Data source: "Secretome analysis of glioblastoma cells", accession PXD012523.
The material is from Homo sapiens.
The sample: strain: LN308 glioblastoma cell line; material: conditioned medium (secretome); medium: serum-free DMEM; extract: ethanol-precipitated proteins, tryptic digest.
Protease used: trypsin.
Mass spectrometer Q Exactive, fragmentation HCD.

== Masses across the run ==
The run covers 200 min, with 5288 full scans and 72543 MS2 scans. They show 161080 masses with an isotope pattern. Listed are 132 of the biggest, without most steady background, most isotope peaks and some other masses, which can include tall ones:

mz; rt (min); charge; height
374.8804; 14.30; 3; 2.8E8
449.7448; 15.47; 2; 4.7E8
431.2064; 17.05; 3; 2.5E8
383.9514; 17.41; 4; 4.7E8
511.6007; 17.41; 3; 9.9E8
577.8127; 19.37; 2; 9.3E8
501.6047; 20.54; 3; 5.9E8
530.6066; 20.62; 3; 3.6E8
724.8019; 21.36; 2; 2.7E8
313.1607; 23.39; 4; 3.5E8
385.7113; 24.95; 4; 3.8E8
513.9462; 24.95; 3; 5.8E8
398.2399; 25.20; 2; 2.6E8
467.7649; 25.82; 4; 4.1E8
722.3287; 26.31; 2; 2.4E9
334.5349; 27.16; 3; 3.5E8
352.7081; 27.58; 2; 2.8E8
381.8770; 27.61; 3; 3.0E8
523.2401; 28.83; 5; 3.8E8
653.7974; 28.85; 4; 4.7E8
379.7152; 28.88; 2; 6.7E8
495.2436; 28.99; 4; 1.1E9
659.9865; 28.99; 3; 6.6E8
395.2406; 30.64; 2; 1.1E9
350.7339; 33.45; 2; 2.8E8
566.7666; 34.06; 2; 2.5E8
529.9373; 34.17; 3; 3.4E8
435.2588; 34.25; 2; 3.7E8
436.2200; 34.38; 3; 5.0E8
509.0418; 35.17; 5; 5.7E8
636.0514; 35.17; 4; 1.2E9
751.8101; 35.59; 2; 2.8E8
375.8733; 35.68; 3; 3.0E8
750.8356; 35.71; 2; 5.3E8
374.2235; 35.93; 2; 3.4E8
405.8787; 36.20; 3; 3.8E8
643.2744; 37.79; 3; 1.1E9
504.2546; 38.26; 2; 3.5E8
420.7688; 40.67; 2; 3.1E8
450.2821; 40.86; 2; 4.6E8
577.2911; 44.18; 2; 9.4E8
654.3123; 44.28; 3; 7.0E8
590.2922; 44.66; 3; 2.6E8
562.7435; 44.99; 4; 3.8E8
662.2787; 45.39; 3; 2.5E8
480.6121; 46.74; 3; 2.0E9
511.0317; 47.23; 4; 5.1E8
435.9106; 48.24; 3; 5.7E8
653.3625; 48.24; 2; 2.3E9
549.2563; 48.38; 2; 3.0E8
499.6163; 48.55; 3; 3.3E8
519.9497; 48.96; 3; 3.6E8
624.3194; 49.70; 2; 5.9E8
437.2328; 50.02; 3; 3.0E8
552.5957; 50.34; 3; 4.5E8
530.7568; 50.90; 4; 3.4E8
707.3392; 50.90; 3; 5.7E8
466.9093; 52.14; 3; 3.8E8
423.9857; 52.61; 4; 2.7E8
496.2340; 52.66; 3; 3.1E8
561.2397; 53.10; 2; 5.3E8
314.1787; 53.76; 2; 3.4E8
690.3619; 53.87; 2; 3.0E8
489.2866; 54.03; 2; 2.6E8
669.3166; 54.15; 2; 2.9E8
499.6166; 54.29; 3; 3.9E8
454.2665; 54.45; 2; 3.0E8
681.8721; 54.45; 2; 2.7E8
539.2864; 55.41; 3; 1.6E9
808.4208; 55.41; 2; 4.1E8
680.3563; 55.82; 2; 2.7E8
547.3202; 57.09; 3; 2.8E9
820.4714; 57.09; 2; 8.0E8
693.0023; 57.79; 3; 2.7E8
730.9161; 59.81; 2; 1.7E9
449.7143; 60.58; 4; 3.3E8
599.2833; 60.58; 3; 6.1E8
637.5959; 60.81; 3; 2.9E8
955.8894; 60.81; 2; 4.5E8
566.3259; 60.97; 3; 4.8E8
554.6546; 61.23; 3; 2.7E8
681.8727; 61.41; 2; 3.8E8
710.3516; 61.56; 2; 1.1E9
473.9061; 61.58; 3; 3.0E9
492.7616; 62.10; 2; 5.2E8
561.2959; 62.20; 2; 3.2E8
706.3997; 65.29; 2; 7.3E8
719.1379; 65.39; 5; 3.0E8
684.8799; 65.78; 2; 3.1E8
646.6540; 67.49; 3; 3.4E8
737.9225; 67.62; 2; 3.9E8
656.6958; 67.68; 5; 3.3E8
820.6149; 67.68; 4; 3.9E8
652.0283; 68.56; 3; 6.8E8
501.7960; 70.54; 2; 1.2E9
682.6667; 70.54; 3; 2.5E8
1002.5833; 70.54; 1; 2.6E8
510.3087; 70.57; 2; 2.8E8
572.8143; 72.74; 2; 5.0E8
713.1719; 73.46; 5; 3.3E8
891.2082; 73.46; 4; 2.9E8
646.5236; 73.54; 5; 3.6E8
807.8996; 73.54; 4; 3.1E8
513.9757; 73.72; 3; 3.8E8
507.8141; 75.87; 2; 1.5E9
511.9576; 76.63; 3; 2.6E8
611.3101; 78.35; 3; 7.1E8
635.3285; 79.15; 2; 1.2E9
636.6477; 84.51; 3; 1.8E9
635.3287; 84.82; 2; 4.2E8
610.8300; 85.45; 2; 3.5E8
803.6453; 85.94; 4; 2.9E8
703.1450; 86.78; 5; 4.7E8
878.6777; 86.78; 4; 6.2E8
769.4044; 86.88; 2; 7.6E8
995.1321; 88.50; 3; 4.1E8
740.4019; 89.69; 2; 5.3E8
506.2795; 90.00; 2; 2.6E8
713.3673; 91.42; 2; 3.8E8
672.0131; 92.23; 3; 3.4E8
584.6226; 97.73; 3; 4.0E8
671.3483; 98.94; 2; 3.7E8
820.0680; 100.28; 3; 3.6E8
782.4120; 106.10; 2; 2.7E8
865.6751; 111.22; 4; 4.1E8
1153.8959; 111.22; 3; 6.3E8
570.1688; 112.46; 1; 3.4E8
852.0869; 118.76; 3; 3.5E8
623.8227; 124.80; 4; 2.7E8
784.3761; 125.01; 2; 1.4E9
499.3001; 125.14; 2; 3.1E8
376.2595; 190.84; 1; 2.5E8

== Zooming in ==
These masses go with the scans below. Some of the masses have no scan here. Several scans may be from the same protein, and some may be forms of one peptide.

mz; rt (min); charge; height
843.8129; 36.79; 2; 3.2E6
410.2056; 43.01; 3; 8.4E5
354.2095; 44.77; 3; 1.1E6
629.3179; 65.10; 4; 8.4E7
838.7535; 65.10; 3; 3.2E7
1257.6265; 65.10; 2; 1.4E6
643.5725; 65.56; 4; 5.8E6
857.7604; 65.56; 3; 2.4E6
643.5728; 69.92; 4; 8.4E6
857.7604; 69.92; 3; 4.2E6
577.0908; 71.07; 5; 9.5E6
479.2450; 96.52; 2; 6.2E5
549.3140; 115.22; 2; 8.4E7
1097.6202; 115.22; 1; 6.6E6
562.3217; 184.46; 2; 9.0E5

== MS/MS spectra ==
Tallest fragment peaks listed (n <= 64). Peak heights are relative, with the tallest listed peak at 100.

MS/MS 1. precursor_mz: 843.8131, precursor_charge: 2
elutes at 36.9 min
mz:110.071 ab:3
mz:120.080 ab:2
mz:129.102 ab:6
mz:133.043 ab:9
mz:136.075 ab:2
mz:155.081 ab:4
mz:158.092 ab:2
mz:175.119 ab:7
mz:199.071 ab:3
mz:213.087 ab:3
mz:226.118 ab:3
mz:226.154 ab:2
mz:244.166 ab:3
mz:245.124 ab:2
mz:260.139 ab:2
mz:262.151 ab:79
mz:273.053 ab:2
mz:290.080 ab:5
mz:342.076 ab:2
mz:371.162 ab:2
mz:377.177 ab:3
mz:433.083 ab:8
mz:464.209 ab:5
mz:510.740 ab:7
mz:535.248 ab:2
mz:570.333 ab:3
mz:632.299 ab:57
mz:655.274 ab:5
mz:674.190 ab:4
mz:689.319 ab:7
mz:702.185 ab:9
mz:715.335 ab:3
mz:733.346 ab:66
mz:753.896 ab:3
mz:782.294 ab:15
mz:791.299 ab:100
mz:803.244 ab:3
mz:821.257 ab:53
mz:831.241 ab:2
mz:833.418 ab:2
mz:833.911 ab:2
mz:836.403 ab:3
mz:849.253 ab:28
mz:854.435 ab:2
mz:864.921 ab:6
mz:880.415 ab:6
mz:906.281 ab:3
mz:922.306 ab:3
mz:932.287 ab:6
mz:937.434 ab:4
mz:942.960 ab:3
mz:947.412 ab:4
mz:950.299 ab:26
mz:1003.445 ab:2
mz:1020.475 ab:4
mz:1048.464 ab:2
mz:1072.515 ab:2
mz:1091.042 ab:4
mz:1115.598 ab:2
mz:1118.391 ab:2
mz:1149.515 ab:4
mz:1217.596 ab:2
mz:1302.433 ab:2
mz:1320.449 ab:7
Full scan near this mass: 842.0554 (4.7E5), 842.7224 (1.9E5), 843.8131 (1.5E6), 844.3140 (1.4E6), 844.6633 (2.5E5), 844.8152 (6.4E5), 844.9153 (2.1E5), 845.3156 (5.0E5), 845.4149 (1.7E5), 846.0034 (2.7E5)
Top candidate: unidentified

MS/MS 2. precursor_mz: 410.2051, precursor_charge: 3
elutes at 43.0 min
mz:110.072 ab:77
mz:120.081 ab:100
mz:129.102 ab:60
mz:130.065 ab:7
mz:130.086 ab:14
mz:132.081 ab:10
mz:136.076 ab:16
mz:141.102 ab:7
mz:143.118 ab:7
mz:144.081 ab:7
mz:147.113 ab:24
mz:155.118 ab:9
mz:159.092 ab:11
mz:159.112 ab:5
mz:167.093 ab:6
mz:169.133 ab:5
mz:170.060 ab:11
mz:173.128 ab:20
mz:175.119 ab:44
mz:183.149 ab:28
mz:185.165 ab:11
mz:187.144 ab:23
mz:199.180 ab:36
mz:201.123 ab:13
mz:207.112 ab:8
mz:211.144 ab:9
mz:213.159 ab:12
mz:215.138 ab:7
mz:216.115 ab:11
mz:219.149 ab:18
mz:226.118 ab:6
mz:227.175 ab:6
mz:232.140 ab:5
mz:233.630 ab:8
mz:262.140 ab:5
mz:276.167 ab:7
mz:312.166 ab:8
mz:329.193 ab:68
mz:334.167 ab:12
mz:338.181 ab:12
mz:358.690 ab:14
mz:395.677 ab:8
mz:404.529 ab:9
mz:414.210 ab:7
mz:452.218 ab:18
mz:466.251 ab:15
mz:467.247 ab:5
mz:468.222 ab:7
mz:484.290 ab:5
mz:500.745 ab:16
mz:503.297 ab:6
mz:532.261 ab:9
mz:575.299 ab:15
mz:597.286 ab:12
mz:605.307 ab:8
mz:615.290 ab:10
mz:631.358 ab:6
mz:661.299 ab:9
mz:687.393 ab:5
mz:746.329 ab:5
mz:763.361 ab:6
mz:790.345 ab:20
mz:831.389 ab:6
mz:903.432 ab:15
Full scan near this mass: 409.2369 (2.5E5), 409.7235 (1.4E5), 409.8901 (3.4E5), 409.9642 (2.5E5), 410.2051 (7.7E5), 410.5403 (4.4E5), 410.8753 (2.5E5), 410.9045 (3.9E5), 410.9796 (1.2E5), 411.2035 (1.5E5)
Top candidate: [Delta:H(2)C(2)]-KGWSFMHPGR
Estimated confidence: possible, 50%
Protein: Procollagen-lysine,2-oxoglutarate 5-dioxygenase 2 (PLOD2, O00469), if the peptide is right
Peaks accounted for: 175.12 (y(1)), 232.14 (y(2)), 329.19 (y(3)), 466.25 (y(4)), 233.63 (y(4) 2+), 597.29 (y(5)), 831.39 (y(7)), 155.12 (b(1)), 763.36 (b(6)), 312.17 (y(3)-NH3), 468.22 (b(4)-NH3), 615.29 (b(5)-NH3), 746.33 (b(6)-NH3), 404.53 (precursor-NH3 3+), 110.07 (Imm-H), 120.08 (Imm-F), 159.09 (Imm-W)

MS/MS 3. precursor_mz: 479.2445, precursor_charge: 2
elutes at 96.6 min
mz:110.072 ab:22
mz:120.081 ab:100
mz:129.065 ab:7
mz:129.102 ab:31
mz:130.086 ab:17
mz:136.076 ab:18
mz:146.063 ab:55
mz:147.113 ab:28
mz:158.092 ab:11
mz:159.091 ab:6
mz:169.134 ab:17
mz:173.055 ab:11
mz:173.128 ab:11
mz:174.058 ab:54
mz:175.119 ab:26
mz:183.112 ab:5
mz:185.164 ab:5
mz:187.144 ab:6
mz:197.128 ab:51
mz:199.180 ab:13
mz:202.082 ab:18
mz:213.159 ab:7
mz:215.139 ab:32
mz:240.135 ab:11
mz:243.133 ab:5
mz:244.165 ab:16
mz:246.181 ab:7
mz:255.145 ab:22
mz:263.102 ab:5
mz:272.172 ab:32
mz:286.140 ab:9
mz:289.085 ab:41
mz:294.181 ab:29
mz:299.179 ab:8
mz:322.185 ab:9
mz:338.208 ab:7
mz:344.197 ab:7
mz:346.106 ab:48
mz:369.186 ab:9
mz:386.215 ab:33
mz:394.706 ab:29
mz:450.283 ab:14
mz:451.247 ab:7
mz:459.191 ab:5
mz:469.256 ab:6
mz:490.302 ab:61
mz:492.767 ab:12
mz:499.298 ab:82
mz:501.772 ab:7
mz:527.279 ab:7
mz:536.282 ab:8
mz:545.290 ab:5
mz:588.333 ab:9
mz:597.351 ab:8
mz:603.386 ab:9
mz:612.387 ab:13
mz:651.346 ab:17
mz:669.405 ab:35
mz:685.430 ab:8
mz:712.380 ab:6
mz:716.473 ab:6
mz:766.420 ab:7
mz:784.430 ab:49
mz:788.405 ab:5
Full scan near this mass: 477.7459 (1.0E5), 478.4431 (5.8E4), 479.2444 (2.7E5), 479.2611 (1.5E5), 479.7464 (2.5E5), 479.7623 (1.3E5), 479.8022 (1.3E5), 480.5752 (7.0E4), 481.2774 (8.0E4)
Top candidate: [Acetyl]-MDGLLNPR
Estimated confidence: confident, 99%
Protein: Queuosine 5'-phosphate N-glycosylase/hydrolase (QNG1, Q5T6V5)
Peaks accounted for: 175.12 (y(1)), 272.17 (y(2)), 386.22 (y(3)), 499.30 (y(4)), 612.39 (y(5)), 669.41 (y(6)), 784.43 (y(7)), 174.06 (b(1)), 289.09 (b(2)), 346.11 (b(3)), 459.19 (b(4)), 158.09 (y(1)-NH3), 255.15 (y(2)-NH3), 369.19 (y(3)-NH3), 766.42 (y(7)-H2O), 146.06 (a(1)), 173.06 (int. DG), 286.14 (int. DGL)

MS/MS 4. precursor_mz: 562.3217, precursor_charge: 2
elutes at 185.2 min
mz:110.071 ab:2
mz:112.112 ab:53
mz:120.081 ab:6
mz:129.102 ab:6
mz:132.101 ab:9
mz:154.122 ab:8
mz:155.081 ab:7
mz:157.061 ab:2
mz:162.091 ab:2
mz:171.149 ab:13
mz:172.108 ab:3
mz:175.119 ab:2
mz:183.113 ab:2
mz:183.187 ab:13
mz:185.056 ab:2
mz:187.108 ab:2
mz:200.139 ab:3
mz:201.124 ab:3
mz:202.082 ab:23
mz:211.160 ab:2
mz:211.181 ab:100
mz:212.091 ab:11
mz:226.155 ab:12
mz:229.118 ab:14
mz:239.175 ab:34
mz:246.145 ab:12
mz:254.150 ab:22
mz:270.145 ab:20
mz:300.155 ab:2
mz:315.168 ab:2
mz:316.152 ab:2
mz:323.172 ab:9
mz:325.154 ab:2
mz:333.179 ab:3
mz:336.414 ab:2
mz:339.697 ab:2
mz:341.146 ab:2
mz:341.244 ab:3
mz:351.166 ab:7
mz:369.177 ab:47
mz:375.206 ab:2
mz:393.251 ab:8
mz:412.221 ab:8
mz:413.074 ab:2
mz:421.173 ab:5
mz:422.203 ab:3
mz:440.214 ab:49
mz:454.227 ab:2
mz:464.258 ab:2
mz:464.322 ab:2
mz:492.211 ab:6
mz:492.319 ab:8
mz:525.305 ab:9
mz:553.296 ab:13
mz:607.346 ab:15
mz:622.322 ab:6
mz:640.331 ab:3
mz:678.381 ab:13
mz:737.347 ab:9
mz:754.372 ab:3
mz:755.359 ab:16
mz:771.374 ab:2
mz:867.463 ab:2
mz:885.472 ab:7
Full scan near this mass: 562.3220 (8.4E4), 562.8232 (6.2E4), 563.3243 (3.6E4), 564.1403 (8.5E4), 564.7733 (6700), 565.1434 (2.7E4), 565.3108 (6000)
Top candidate: [Delta:H(2)C(2)]-VLPGVDALSNI
Estimated confidence: probable, 90%
Protein: Phosphoglycerate kinase 1 (PGK1, P00558)
Peaks accounted for: 132.10 (y(1)), 246.15 (y(2)), 333.18 (y(3)), 885.47 (y(9)), 239.18 (b(2)), 393.25 (b(4)), 492.32 (b(5)), 607.35 (b(6)), 678.38 (b(7)), 229.12 (y(2)-NH3), 315.17 (y(3)-H2O), 316.15 (y(3)-NH3), 867.46 (y(9)-H2O), 211.18 (a(2)), 464.32 (a(5)), 254.15 (int. PGV), 300.16 (int. DAL), 369.18 (int. PGVD), 440.21 (int. PGVDA), 553.30 (int. PGVDAL)

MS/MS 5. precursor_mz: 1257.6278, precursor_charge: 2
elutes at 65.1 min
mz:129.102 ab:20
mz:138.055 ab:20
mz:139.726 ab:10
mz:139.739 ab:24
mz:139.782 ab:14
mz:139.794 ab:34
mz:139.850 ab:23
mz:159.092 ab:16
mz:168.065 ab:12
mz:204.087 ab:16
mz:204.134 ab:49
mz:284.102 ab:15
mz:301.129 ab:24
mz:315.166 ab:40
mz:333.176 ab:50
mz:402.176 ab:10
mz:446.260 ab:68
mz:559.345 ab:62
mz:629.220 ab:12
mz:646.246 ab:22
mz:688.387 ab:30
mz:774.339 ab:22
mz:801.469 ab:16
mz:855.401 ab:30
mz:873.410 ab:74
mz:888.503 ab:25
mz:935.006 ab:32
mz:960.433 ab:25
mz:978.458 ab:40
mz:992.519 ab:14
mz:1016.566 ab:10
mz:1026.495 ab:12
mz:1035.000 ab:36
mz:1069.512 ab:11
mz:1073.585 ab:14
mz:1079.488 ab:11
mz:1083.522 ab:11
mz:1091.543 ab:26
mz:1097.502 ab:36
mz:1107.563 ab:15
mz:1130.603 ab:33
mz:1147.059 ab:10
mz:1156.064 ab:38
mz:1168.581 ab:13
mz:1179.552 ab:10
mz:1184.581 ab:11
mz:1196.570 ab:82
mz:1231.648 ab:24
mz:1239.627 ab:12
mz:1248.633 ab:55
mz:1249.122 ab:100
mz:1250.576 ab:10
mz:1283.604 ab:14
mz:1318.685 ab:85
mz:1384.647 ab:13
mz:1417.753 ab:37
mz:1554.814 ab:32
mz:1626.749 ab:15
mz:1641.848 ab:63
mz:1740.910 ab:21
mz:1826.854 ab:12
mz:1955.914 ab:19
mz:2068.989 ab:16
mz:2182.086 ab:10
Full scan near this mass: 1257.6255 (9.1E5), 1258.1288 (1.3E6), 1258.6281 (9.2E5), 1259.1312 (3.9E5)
Top candidate: WNTEDKVSHVSTGGGASLELLEGK
Estimated confidence: confident, 99%
Protein: Phosphoglycerate kinase 1 (PGK1, P00558) (or a close relative)
Peaks accounted for: 204.13 (y(2)), 333.18 (y(3)), 446.26 (y(4)), 559.35 (y(5)), 688.39 (y(6)), 801.47 (y(7)), 888.50 (y(8)), 1016.57 (y(10)), 1073.59 (y(11)), 1130.60 (y(12)), 1231.65 (y(13)), 1318.69 (y(14)), 1417.75 (y(15)), 1554.81 (y(16)), 1641.85 (y(17)), 1740.91 (y(18)), 935.01 (y(19) 2+), 992.52 (y(20) 2+), 1107.56 (y(22) 2+), 301.13 (b(2)), 402.18 (b(3)), 646.25 (b(5)), 774.34 (b(6)), 873.41 (b(7)), 960.43 (b(8)), 1097.50 (b(9)), 1196.57 (b(10)), 1283.60 (b(11)), 1384.65 (b(12)), 1626.75 (b(16)), 1826.85 (b(18)), 1955.91 (b(19)), 978.46 (b(19) 2+), 2068.99 (b(20)), 1035.00 (b(20) 2+), 2182.09 (b(21)), 1091.54 (b(21) 2+), 1156.06 (b(22) 2+), 1184.58 (b(23) 2+), 129.10 (y(1)-H2O), 315.17 (y(3)-H2O), 284.10 (b(2)-NH3), 629.22 (b(5)-NH3), 855.40 (b(7)-H2O), 1079.49 (b(9)-H2O), 1179.55 (b(10)-NH3), 1026.50 (b(20)-NH3 2+), 1147.06 (b(22)-H2O 2+), 1069.51 (a(9)), 1168.58 (a(10)), 1249.12 (precursor-NH3 2+), 159.09 (Imm-W)

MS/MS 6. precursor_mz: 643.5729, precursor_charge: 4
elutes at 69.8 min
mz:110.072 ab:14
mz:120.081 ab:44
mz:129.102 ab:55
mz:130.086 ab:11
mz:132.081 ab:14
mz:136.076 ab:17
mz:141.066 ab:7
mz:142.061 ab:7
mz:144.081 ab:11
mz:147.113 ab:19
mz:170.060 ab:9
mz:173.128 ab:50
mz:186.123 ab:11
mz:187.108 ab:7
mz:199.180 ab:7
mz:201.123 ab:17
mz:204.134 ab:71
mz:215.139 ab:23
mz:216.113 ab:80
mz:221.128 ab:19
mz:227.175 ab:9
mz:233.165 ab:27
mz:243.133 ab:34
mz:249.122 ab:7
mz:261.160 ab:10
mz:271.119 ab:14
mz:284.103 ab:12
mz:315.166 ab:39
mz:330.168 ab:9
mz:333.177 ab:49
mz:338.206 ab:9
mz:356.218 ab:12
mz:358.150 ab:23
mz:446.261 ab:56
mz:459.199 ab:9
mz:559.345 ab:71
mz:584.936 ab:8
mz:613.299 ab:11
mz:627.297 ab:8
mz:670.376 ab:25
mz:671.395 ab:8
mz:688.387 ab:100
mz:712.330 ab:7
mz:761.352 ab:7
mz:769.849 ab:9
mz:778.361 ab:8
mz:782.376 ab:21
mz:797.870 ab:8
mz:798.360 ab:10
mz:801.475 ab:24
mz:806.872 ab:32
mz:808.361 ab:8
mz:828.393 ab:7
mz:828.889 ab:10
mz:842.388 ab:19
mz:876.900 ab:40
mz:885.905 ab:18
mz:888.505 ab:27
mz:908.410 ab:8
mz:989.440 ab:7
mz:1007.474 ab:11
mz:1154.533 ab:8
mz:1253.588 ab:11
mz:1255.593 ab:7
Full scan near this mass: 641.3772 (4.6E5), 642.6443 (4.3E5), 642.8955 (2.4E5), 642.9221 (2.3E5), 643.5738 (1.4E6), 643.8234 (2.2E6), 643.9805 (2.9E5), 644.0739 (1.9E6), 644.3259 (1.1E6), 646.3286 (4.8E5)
Compared with scan 5, the neutral mass is about 57.02 Da heavier. Recurring here: that scan's y(2), y(3), y(4), y(5), y(6), y(7) and y(8). Moved by the same mass: that scan's b(2) to 358.15, b(3) to 459.20, b(10) to 1253.59.
Top candidate: [Carbamidomethyl]-WNTEDKVSHVSTGGGASLELLEGK
Estimated confidence: likely, 70%
Protein: Phosphoglycerate kinase 1 (PGK1, P00558) (or a close relative), if the peptide is right
Peaks accounted for: 147.11 (y(1)), 204.13 (y(2)), 333.18 (y(3)), 446.26 (y(4)), 559.35 (y(5)), 688.39 (y(6)), 801.48 (y(7)), 888.51 (y(8)), 358.15 (b(2)), 459.20 (b(3)), 1253.59 (b(10)), 627.30 (b(10) 2+), 778.36 (b(14) 2+), 806.87 (b(15) 2+), 842.39 (b(16) 2+), 885.91 (b(17) 2+), 129.10 (y(1)-H2O), 130.09 (y(1)-NH3), 186.12 (y(2)-H2O), 187.11 (y(2)-NH3), 315.17 (y(3)-H2O), 670.38 (y(6)-H2O), 712.33 (b(12)-H2O 2+), 769.85 (b(14)-NH3 2+), 797.87 (b(15)-H2O 2+), 798.36 (b(15)-NH3 2+), 876.90 (b(17)-H2O 2+), 216.11 (a(1)), 173.13 (int. SL-CO), 199.18 (int. LL-CO), 201.12 (int. SL), 215.14 (int. LE-CO), 227.18 (int. LL), 243.13 (int. LE), 330.17 (int. SLE), 338.21 (int. LEL-H2O), 356.22 (int. LEL), 110.07 (Imm-H)

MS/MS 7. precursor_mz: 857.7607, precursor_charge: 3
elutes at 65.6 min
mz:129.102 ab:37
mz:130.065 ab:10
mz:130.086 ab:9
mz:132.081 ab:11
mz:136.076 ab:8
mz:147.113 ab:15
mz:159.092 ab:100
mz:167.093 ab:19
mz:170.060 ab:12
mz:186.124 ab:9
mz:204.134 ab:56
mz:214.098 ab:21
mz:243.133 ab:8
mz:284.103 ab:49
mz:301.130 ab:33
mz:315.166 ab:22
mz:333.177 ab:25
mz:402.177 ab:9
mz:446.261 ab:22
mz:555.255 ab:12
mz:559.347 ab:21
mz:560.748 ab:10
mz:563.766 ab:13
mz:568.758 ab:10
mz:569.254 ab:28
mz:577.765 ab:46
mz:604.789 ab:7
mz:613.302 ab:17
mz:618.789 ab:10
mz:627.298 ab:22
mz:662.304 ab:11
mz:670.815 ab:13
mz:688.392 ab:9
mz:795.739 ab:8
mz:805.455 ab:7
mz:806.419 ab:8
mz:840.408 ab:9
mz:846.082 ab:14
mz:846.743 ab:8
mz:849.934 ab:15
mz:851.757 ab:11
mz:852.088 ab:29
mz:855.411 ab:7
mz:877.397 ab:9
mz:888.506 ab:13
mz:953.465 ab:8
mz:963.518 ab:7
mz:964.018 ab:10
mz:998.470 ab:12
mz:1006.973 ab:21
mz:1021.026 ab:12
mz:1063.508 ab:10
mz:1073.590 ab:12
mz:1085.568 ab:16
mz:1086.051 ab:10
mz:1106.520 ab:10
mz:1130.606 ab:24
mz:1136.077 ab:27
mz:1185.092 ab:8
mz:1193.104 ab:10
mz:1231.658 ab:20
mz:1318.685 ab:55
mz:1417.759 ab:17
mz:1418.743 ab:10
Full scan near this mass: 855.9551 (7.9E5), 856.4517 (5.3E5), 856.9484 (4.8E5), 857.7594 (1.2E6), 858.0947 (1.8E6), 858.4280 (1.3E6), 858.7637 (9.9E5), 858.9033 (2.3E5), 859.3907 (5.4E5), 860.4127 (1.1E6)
Compared with scan 5, this peptide measures about 57.02 Da heavier. Recurring here: that scan's y(5), y(6), y(8), y(11), y(12), y(13), y(14) and y(15). Moved by the same mass, divided by the ion's charge: scan 5's b(19) 2+ to 1006.97, b(20) 2+ to 1063.51, y(19) 2+ to 963.52, y(20) 2+ to 1021.03, y(22) 2+ to 1136.08.
Top candidate: WNTEDKVSH[Carbamidomethyl]VSTGGGASLELLEGK
Estimated confidence: probable, 90%
Protein: Phosphoglycerate kinase 1 (PGK1, P00558) (or a close relative)
Peaks accounted for: 147.11 (y(1)), 204.13 (y(2)), 333.18 (y(3)), 167.09 (y(3) 2+), 446.26 (y(4)), 559.35 (y(5)), 688.39 (y(6)), 888.51 (y(8)), 1073.59 (y(11)), 1130.61 (y(12)), 1231.66 (y(13)), 1318.69 (y(14)), 1417.76 (y(15)), 806.42 (y(16) 2+), 849.93 (y(17) 2+), 963.52 (y(19) 2+), 1021.03 (y(20) 2+), 1085.57 (y(21) 2+), 1136.08 (y(22) 2+), 1193.10 (y(23) 2+), 795.74 (y(23) 3+), 301.13 (b(2)), 402.18 (b(3)), 577.77 (b(9) 2+), 627.30 (b(10) 2+), 670.82 (b(11) 2+), 1006.97 (b(19) 2+), 1063.51 (b(20) 2+), 129.10 (y(1)-H2O), 130.09 (y(1)-NH3), 186.12 (y(2)-H2O), 315.17 (y(3)-H2O), 284.10 (b(2)-NH3), 855.41 (b(7)-H2O), 568.76 (b(9)-H2O 2+), 569.25 (b(9)-NH3 2+), 618.79 (b(10)-NH3 2+), 662.30 (b(11)-NH3 2+), 877.40 (b(17)-NH3 2+), 998.47 (b(19)-NH3 2+), 851.76 (precursor-H2O 3+), 852.09 (precursor-NH3 3+), 243.13 (int. LE), 159.09 (Imm-W), 964.02 (y(19) 2+ 13C)

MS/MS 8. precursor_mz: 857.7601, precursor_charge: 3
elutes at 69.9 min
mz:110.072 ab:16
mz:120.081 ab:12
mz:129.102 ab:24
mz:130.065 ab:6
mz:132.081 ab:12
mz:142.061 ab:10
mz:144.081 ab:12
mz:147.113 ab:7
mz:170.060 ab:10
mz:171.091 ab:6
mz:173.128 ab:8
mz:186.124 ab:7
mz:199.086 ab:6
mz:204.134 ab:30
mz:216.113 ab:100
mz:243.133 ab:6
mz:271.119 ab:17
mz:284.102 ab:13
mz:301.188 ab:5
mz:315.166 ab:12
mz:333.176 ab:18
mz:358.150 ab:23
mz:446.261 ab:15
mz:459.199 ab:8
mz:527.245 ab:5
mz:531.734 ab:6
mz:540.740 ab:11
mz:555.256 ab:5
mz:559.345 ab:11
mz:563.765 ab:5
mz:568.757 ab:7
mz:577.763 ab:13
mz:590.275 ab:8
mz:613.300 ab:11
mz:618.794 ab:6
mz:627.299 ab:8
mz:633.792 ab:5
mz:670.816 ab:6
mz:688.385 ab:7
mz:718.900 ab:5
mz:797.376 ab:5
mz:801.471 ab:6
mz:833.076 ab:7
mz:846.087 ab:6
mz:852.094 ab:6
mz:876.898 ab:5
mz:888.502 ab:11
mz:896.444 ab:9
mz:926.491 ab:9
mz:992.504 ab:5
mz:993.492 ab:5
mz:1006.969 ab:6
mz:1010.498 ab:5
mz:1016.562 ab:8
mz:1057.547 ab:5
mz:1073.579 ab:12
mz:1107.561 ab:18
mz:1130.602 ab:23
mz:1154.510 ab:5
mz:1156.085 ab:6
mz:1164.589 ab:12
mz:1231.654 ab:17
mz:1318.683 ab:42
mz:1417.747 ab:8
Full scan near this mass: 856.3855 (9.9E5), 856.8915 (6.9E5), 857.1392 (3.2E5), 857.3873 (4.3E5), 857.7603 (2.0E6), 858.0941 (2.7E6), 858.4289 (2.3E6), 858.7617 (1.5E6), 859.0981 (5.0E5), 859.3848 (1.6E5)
The same precursor as scan 7, but 4 min later. A modification may sit on another residue here, which would move the fragments between the two sites. The peaks in common include scan 7's y(5), y(6), y(8), y(11), y(12), y(13), y(14) and y(15).
Top candidate: [Carbamidomethyl]-WNTEDKVSHVSTGGGASLELLEGK
Estimated confidence: probable, 85%
Protein: Phosphoglycerate kinase 1 (PGK1, P00558) (or a close relative)
Peaks accounted for: 147.11 (y(1)), 204.13 (y(2)), 333.18 (y(3)), 446.26 (y(4)), 559.35 (y(5)), 688.39 (y(6)), 801.47 (y(7)), 888.50 (y(8)), 1016.56 (y(10)), 1073.58 (y(11)), 1130.60 (y(12)), 1231.65 (y(13)), 1318.68 (y(14)), 1417.75 (y(15)), 1107.56 (y(22) 2+), 1164.59 (y(23) 2+), 358.15 (b(2)), 459.20 (b(3)), 1154.51 (b(9)), 577.76 (b(9) 2+), 627.30 (b(10) 2+), 670.82 (b(11) 2+), 1006.97 (b(19) 2+), 129.10 (y(1)-H2O), 186.12 (y(2)-H2O), 315.17 (y(3)-H2O), 926.49 (y(19)-NH3 2+), 1156.09 (y(23)-NH3 2+), 568.76 (b(9)-H2O 2+), 876.90 (b(17)-H2O 2+), 216.11 (a(1)), 852.09 (precursor-NH3 3+), 243.13 (int. LE), 110.07 (Imm-H)

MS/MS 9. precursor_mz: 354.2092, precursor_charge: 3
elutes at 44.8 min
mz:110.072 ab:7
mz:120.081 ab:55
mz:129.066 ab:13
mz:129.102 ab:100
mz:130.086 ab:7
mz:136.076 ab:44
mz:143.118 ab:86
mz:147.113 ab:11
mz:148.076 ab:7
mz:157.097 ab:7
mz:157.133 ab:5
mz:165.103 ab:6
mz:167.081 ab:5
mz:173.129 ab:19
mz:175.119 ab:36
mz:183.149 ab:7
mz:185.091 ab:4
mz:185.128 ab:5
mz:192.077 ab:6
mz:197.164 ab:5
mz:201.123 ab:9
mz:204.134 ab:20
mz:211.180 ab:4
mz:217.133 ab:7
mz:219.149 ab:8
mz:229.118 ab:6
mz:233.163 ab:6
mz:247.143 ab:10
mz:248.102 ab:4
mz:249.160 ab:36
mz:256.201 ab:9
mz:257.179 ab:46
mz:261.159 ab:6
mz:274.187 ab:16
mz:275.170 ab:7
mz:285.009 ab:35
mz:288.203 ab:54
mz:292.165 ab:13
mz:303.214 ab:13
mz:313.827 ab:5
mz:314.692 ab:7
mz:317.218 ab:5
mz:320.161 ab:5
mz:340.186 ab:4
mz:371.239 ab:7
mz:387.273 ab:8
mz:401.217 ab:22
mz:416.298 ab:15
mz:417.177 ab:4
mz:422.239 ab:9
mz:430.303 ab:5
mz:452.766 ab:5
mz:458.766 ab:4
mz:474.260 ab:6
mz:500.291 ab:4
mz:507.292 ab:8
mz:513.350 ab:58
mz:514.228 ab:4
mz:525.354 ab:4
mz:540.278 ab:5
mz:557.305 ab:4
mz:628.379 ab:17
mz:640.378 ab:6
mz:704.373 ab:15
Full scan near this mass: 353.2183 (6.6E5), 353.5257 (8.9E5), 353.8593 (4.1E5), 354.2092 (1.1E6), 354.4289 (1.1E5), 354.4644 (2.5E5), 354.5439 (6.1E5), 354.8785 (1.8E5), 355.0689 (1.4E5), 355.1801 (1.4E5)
Top candidate: [Carbamidomethyl]-VYIDPLKR
Estimated confidence: probable, 90%
Protein: Procollagen-lysine,2-oxoglutarate 5-dioxygenase 2 (PLOD2, O00469)
Peaks accounted for: 175.12 (y(1)), 303.21 (y(2)), 416.30 (y(3)), 513.35 (y(4)), 257.18 (y(4) 2+), 628.38 (y(5)), 314.69 (y(5) 2+), 371.24 (y(6) 2+), 452.77 (y(7) 2+), 157.10 (b(1)), 320.16 (b(2)), 129.10 (a(1)), 292.17 (a(2)), 136.08 (Imm-Y)

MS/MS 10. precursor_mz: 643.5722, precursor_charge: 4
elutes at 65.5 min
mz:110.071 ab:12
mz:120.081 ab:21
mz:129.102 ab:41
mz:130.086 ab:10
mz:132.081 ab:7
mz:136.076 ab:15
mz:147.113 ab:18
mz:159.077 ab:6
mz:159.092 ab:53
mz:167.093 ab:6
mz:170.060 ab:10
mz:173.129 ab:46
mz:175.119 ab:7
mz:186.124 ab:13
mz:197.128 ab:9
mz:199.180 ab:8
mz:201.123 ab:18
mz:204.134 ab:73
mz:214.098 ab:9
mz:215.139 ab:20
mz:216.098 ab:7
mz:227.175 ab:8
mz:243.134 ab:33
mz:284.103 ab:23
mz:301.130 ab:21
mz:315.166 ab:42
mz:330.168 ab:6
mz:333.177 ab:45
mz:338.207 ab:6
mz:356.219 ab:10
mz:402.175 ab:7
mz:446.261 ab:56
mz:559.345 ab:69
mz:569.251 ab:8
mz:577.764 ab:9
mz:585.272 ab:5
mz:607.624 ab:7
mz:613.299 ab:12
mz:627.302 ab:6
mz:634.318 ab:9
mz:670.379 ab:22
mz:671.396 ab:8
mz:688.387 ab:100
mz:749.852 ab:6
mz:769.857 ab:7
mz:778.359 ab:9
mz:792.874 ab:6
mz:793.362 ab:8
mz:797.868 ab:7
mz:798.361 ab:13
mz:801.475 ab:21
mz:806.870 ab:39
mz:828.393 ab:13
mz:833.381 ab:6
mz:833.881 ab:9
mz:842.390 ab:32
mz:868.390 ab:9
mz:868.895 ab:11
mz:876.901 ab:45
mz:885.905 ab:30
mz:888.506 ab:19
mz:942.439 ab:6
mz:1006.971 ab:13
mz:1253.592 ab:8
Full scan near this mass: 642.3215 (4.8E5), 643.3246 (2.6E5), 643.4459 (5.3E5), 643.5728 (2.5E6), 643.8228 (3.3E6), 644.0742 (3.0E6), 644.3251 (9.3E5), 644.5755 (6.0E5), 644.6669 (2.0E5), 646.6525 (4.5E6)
The same neutral mass as scan 7, in a different charge state and at about the same time. Recurring here: that scan's y(1), y(2), y(3), y(3) 2+, y(4), y(5), y(6) and y(8).
Top candidate: WNTEDKVSH[Carbamidomethyl]VSTGGGASLELLEGK
Estimated confidence: possible, 50%
Lower-ranked matches: WNTEDK[Carbamidomethyl]VSHVSTGGGASLELLEGK - unlikely, 15%; WNTE[Carbamidomethyl]DKVSHVSTGGGASLELLEGK - unlikely, 5%
The fragments leave the site open.
Protein: Phosphoglycerate kinase 1 (PGK1, P00558) (or a close relative), if the peptide is right
Peaks accounted for, taking the likeliest candidate: 147.11 (y(1)), 204.13 (y(2)), 333.18 (y(3)), 167.09 (y(3) 2+), 446.26 (y(4)), 559.35 (y(5)), 688.39 (y(6)), 801.48 (y(7)), 888.51 (y(8)), 301.13 (b(2)), 402.18 (b(3)), 577.76 (b(9) 2+), 1253.59 (b(10)), 627.30 (b(10) 2+), 749.85 (b(13) 2+), 778.36 (b(14) 2+), 806.87 (b(15) 2+), 842.39 (b(16) 2+), 885.91 (b(17) 2+), 942.44 (b(18) 2+), 1006.97 (b(19) 2+), 129.10 (y(1)-H2O), 130.09 (y(1)-NH3), 186.12 (y(2)-H2O), 315.17 (y(3)-H2O), 670.38 (y(6)-H2O), 284.10 (b(2)-NH3), 569.25 (b(9)-NH3 2+), 797.87 (b(15)-H2O 2+), 798.36 (b(15)-NH3 2+), 833.38 (b(16)-H2O 2+), 833.88 (b(16)-NH3 2+), 876.90 (b(17)-H2O 2+), 159.08 (int. TG), 173.13 (int. SL-CO), 199.18 (int. LL-CO), 201.12 (int. SL), 215.14 (int. LE-CO), 216.10 (int. NT), 227.18 (int. LL), 243.13 (int. LE), 330.17 (int. SLE), 338.21 (int. LEL-H2O), 356.22 (int. LEL), 110.07 (Imm-H), 159.09 (Imm-W)

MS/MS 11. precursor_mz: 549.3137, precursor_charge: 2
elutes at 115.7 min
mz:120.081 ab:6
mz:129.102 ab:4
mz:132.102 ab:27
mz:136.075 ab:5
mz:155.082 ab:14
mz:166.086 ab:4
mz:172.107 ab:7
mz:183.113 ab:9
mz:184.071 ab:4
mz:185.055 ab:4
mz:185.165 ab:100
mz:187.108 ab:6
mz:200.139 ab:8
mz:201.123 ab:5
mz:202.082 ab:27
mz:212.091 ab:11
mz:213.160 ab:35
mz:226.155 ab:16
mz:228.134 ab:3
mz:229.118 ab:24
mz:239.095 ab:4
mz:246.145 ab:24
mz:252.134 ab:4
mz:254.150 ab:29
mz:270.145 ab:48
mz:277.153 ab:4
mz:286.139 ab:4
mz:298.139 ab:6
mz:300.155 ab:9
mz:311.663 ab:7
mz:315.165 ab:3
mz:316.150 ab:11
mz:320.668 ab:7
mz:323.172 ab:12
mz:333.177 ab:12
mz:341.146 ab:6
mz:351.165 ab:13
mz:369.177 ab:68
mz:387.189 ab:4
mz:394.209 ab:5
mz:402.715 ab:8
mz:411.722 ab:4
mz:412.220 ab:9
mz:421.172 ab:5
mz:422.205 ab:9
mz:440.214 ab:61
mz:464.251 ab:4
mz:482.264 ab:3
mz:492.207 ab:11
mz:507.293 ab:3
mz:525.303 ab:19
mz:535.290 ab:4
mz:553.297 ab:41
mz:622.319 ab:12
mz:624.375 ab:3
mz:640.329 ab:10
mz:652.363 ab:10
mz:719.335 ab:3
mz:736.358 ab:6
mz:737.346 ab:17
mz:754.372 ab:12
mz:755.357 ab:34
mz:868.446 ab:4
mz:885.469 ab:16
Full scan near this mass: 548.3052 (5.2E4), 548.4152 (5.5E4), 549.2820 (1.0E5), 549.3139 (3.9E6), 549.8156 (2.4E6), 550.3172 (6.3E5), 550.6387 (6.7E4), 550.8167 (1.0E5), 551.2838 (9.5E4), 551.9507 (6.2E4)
Relative to scan 4, the neutral mass is about 26.02 Da lighter. Recurring here: scan 4's y(1), y(2), y(3) and y(9). Shifted by that mass: scan 4's b(2) to 213.16, b(7) to 652.36.
Top candidate: VLPGVDALSNI
Estimated confidence: confident, 98%
Protein: Phosphoglycerate kinase 1 (PGK1, P00558)
Peaks accounted for: 132.10 (y(1)), 246.15 (y(2)), 333.18 (y(3)), 885.47 (y(9)), 213.16 (b(2)), 652.36 (b(7)), 228.13 (y(2)-H2O), 229.12 (y(2)-NH3), 315.17 (y(3)-H2O), 316.15 (y(3)-NH3), 868.45 (y(9)-NH3), 185.17 (a(2)), 624.38 (a(7)), 254.15 (int. PGV), 286.14 (int. VDA), 300.16 (int. DAL), 369.18 (int. PGVD), 387.19 (int. DALS), 440.21 (int. PGVDA), 553.30 (int. PGVDAL)

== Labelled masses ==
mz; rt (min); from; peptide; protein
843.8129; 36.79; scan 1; not assigned; -
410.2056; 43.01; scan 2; [Delta:H(2)C(2)]-KGWSFMHPGR (uncertain); PLOD2, if the peptide is right
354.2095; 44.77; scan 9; [Carbamidomethyl]-VYIDPLKR; PLOD2
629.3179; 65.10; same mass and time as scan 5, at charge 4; WNTEDKVSHVSTGGGASLELLEGK; PGK1 (or a close relative)
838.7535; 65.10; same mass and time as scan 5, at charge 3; WNTEDKVSHVSTGGGASLELLEGK; PGK1 (or a close relative)
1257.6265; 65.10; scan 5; WNTEDKVSHVSTGGGASLELLEGK; PGK1 (or a close relative)
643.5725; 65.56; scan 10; WNTEDKVSH[Carbamidomethyl]VSTGGGASLELLEGK (uncertain); PGK1 (or a close relative), if the peptide is right
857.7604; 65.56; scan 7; WNTEDKVSH[Carbamidomethyl]VSTGGGASLELLEGK; PGK1 (or a close relative)
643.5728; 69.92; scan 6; [Carbamidomethyl]-WNTEDKVSHVSTGGGASLELLEGK (uncertain); PGK1 (or a close relative), if the peptide is right
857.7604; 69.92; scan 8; [Carbamidomethyl]-WNTEDKVSHVSTGGGASLELLEGK; PGK1 (or a close relative)
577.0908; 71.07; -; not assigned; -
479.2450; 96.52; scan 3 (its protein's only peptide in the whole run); [Acetyl]-MDGLLNPR; QNG1 (rests on one peptide)
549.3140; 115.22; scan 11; VLPGVDALSNI; PGK1
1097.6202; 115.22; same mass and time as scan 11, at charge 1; VLPGVDALSNI; PGK1
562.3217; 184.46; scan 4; [Delta:H(2)C(2)]-VLPGVDALSNI; PGK1

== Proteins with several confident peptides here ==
- Scans 4, 5, 7, 8 and 11: 2 peptides of Phosphoglycerate kinase 1 (PGK1, P00558). These scans cover residues 383-417 of its 417 residues. 1 of the peptides could also come from a close relative. Scans 6 and 10 may belong here too.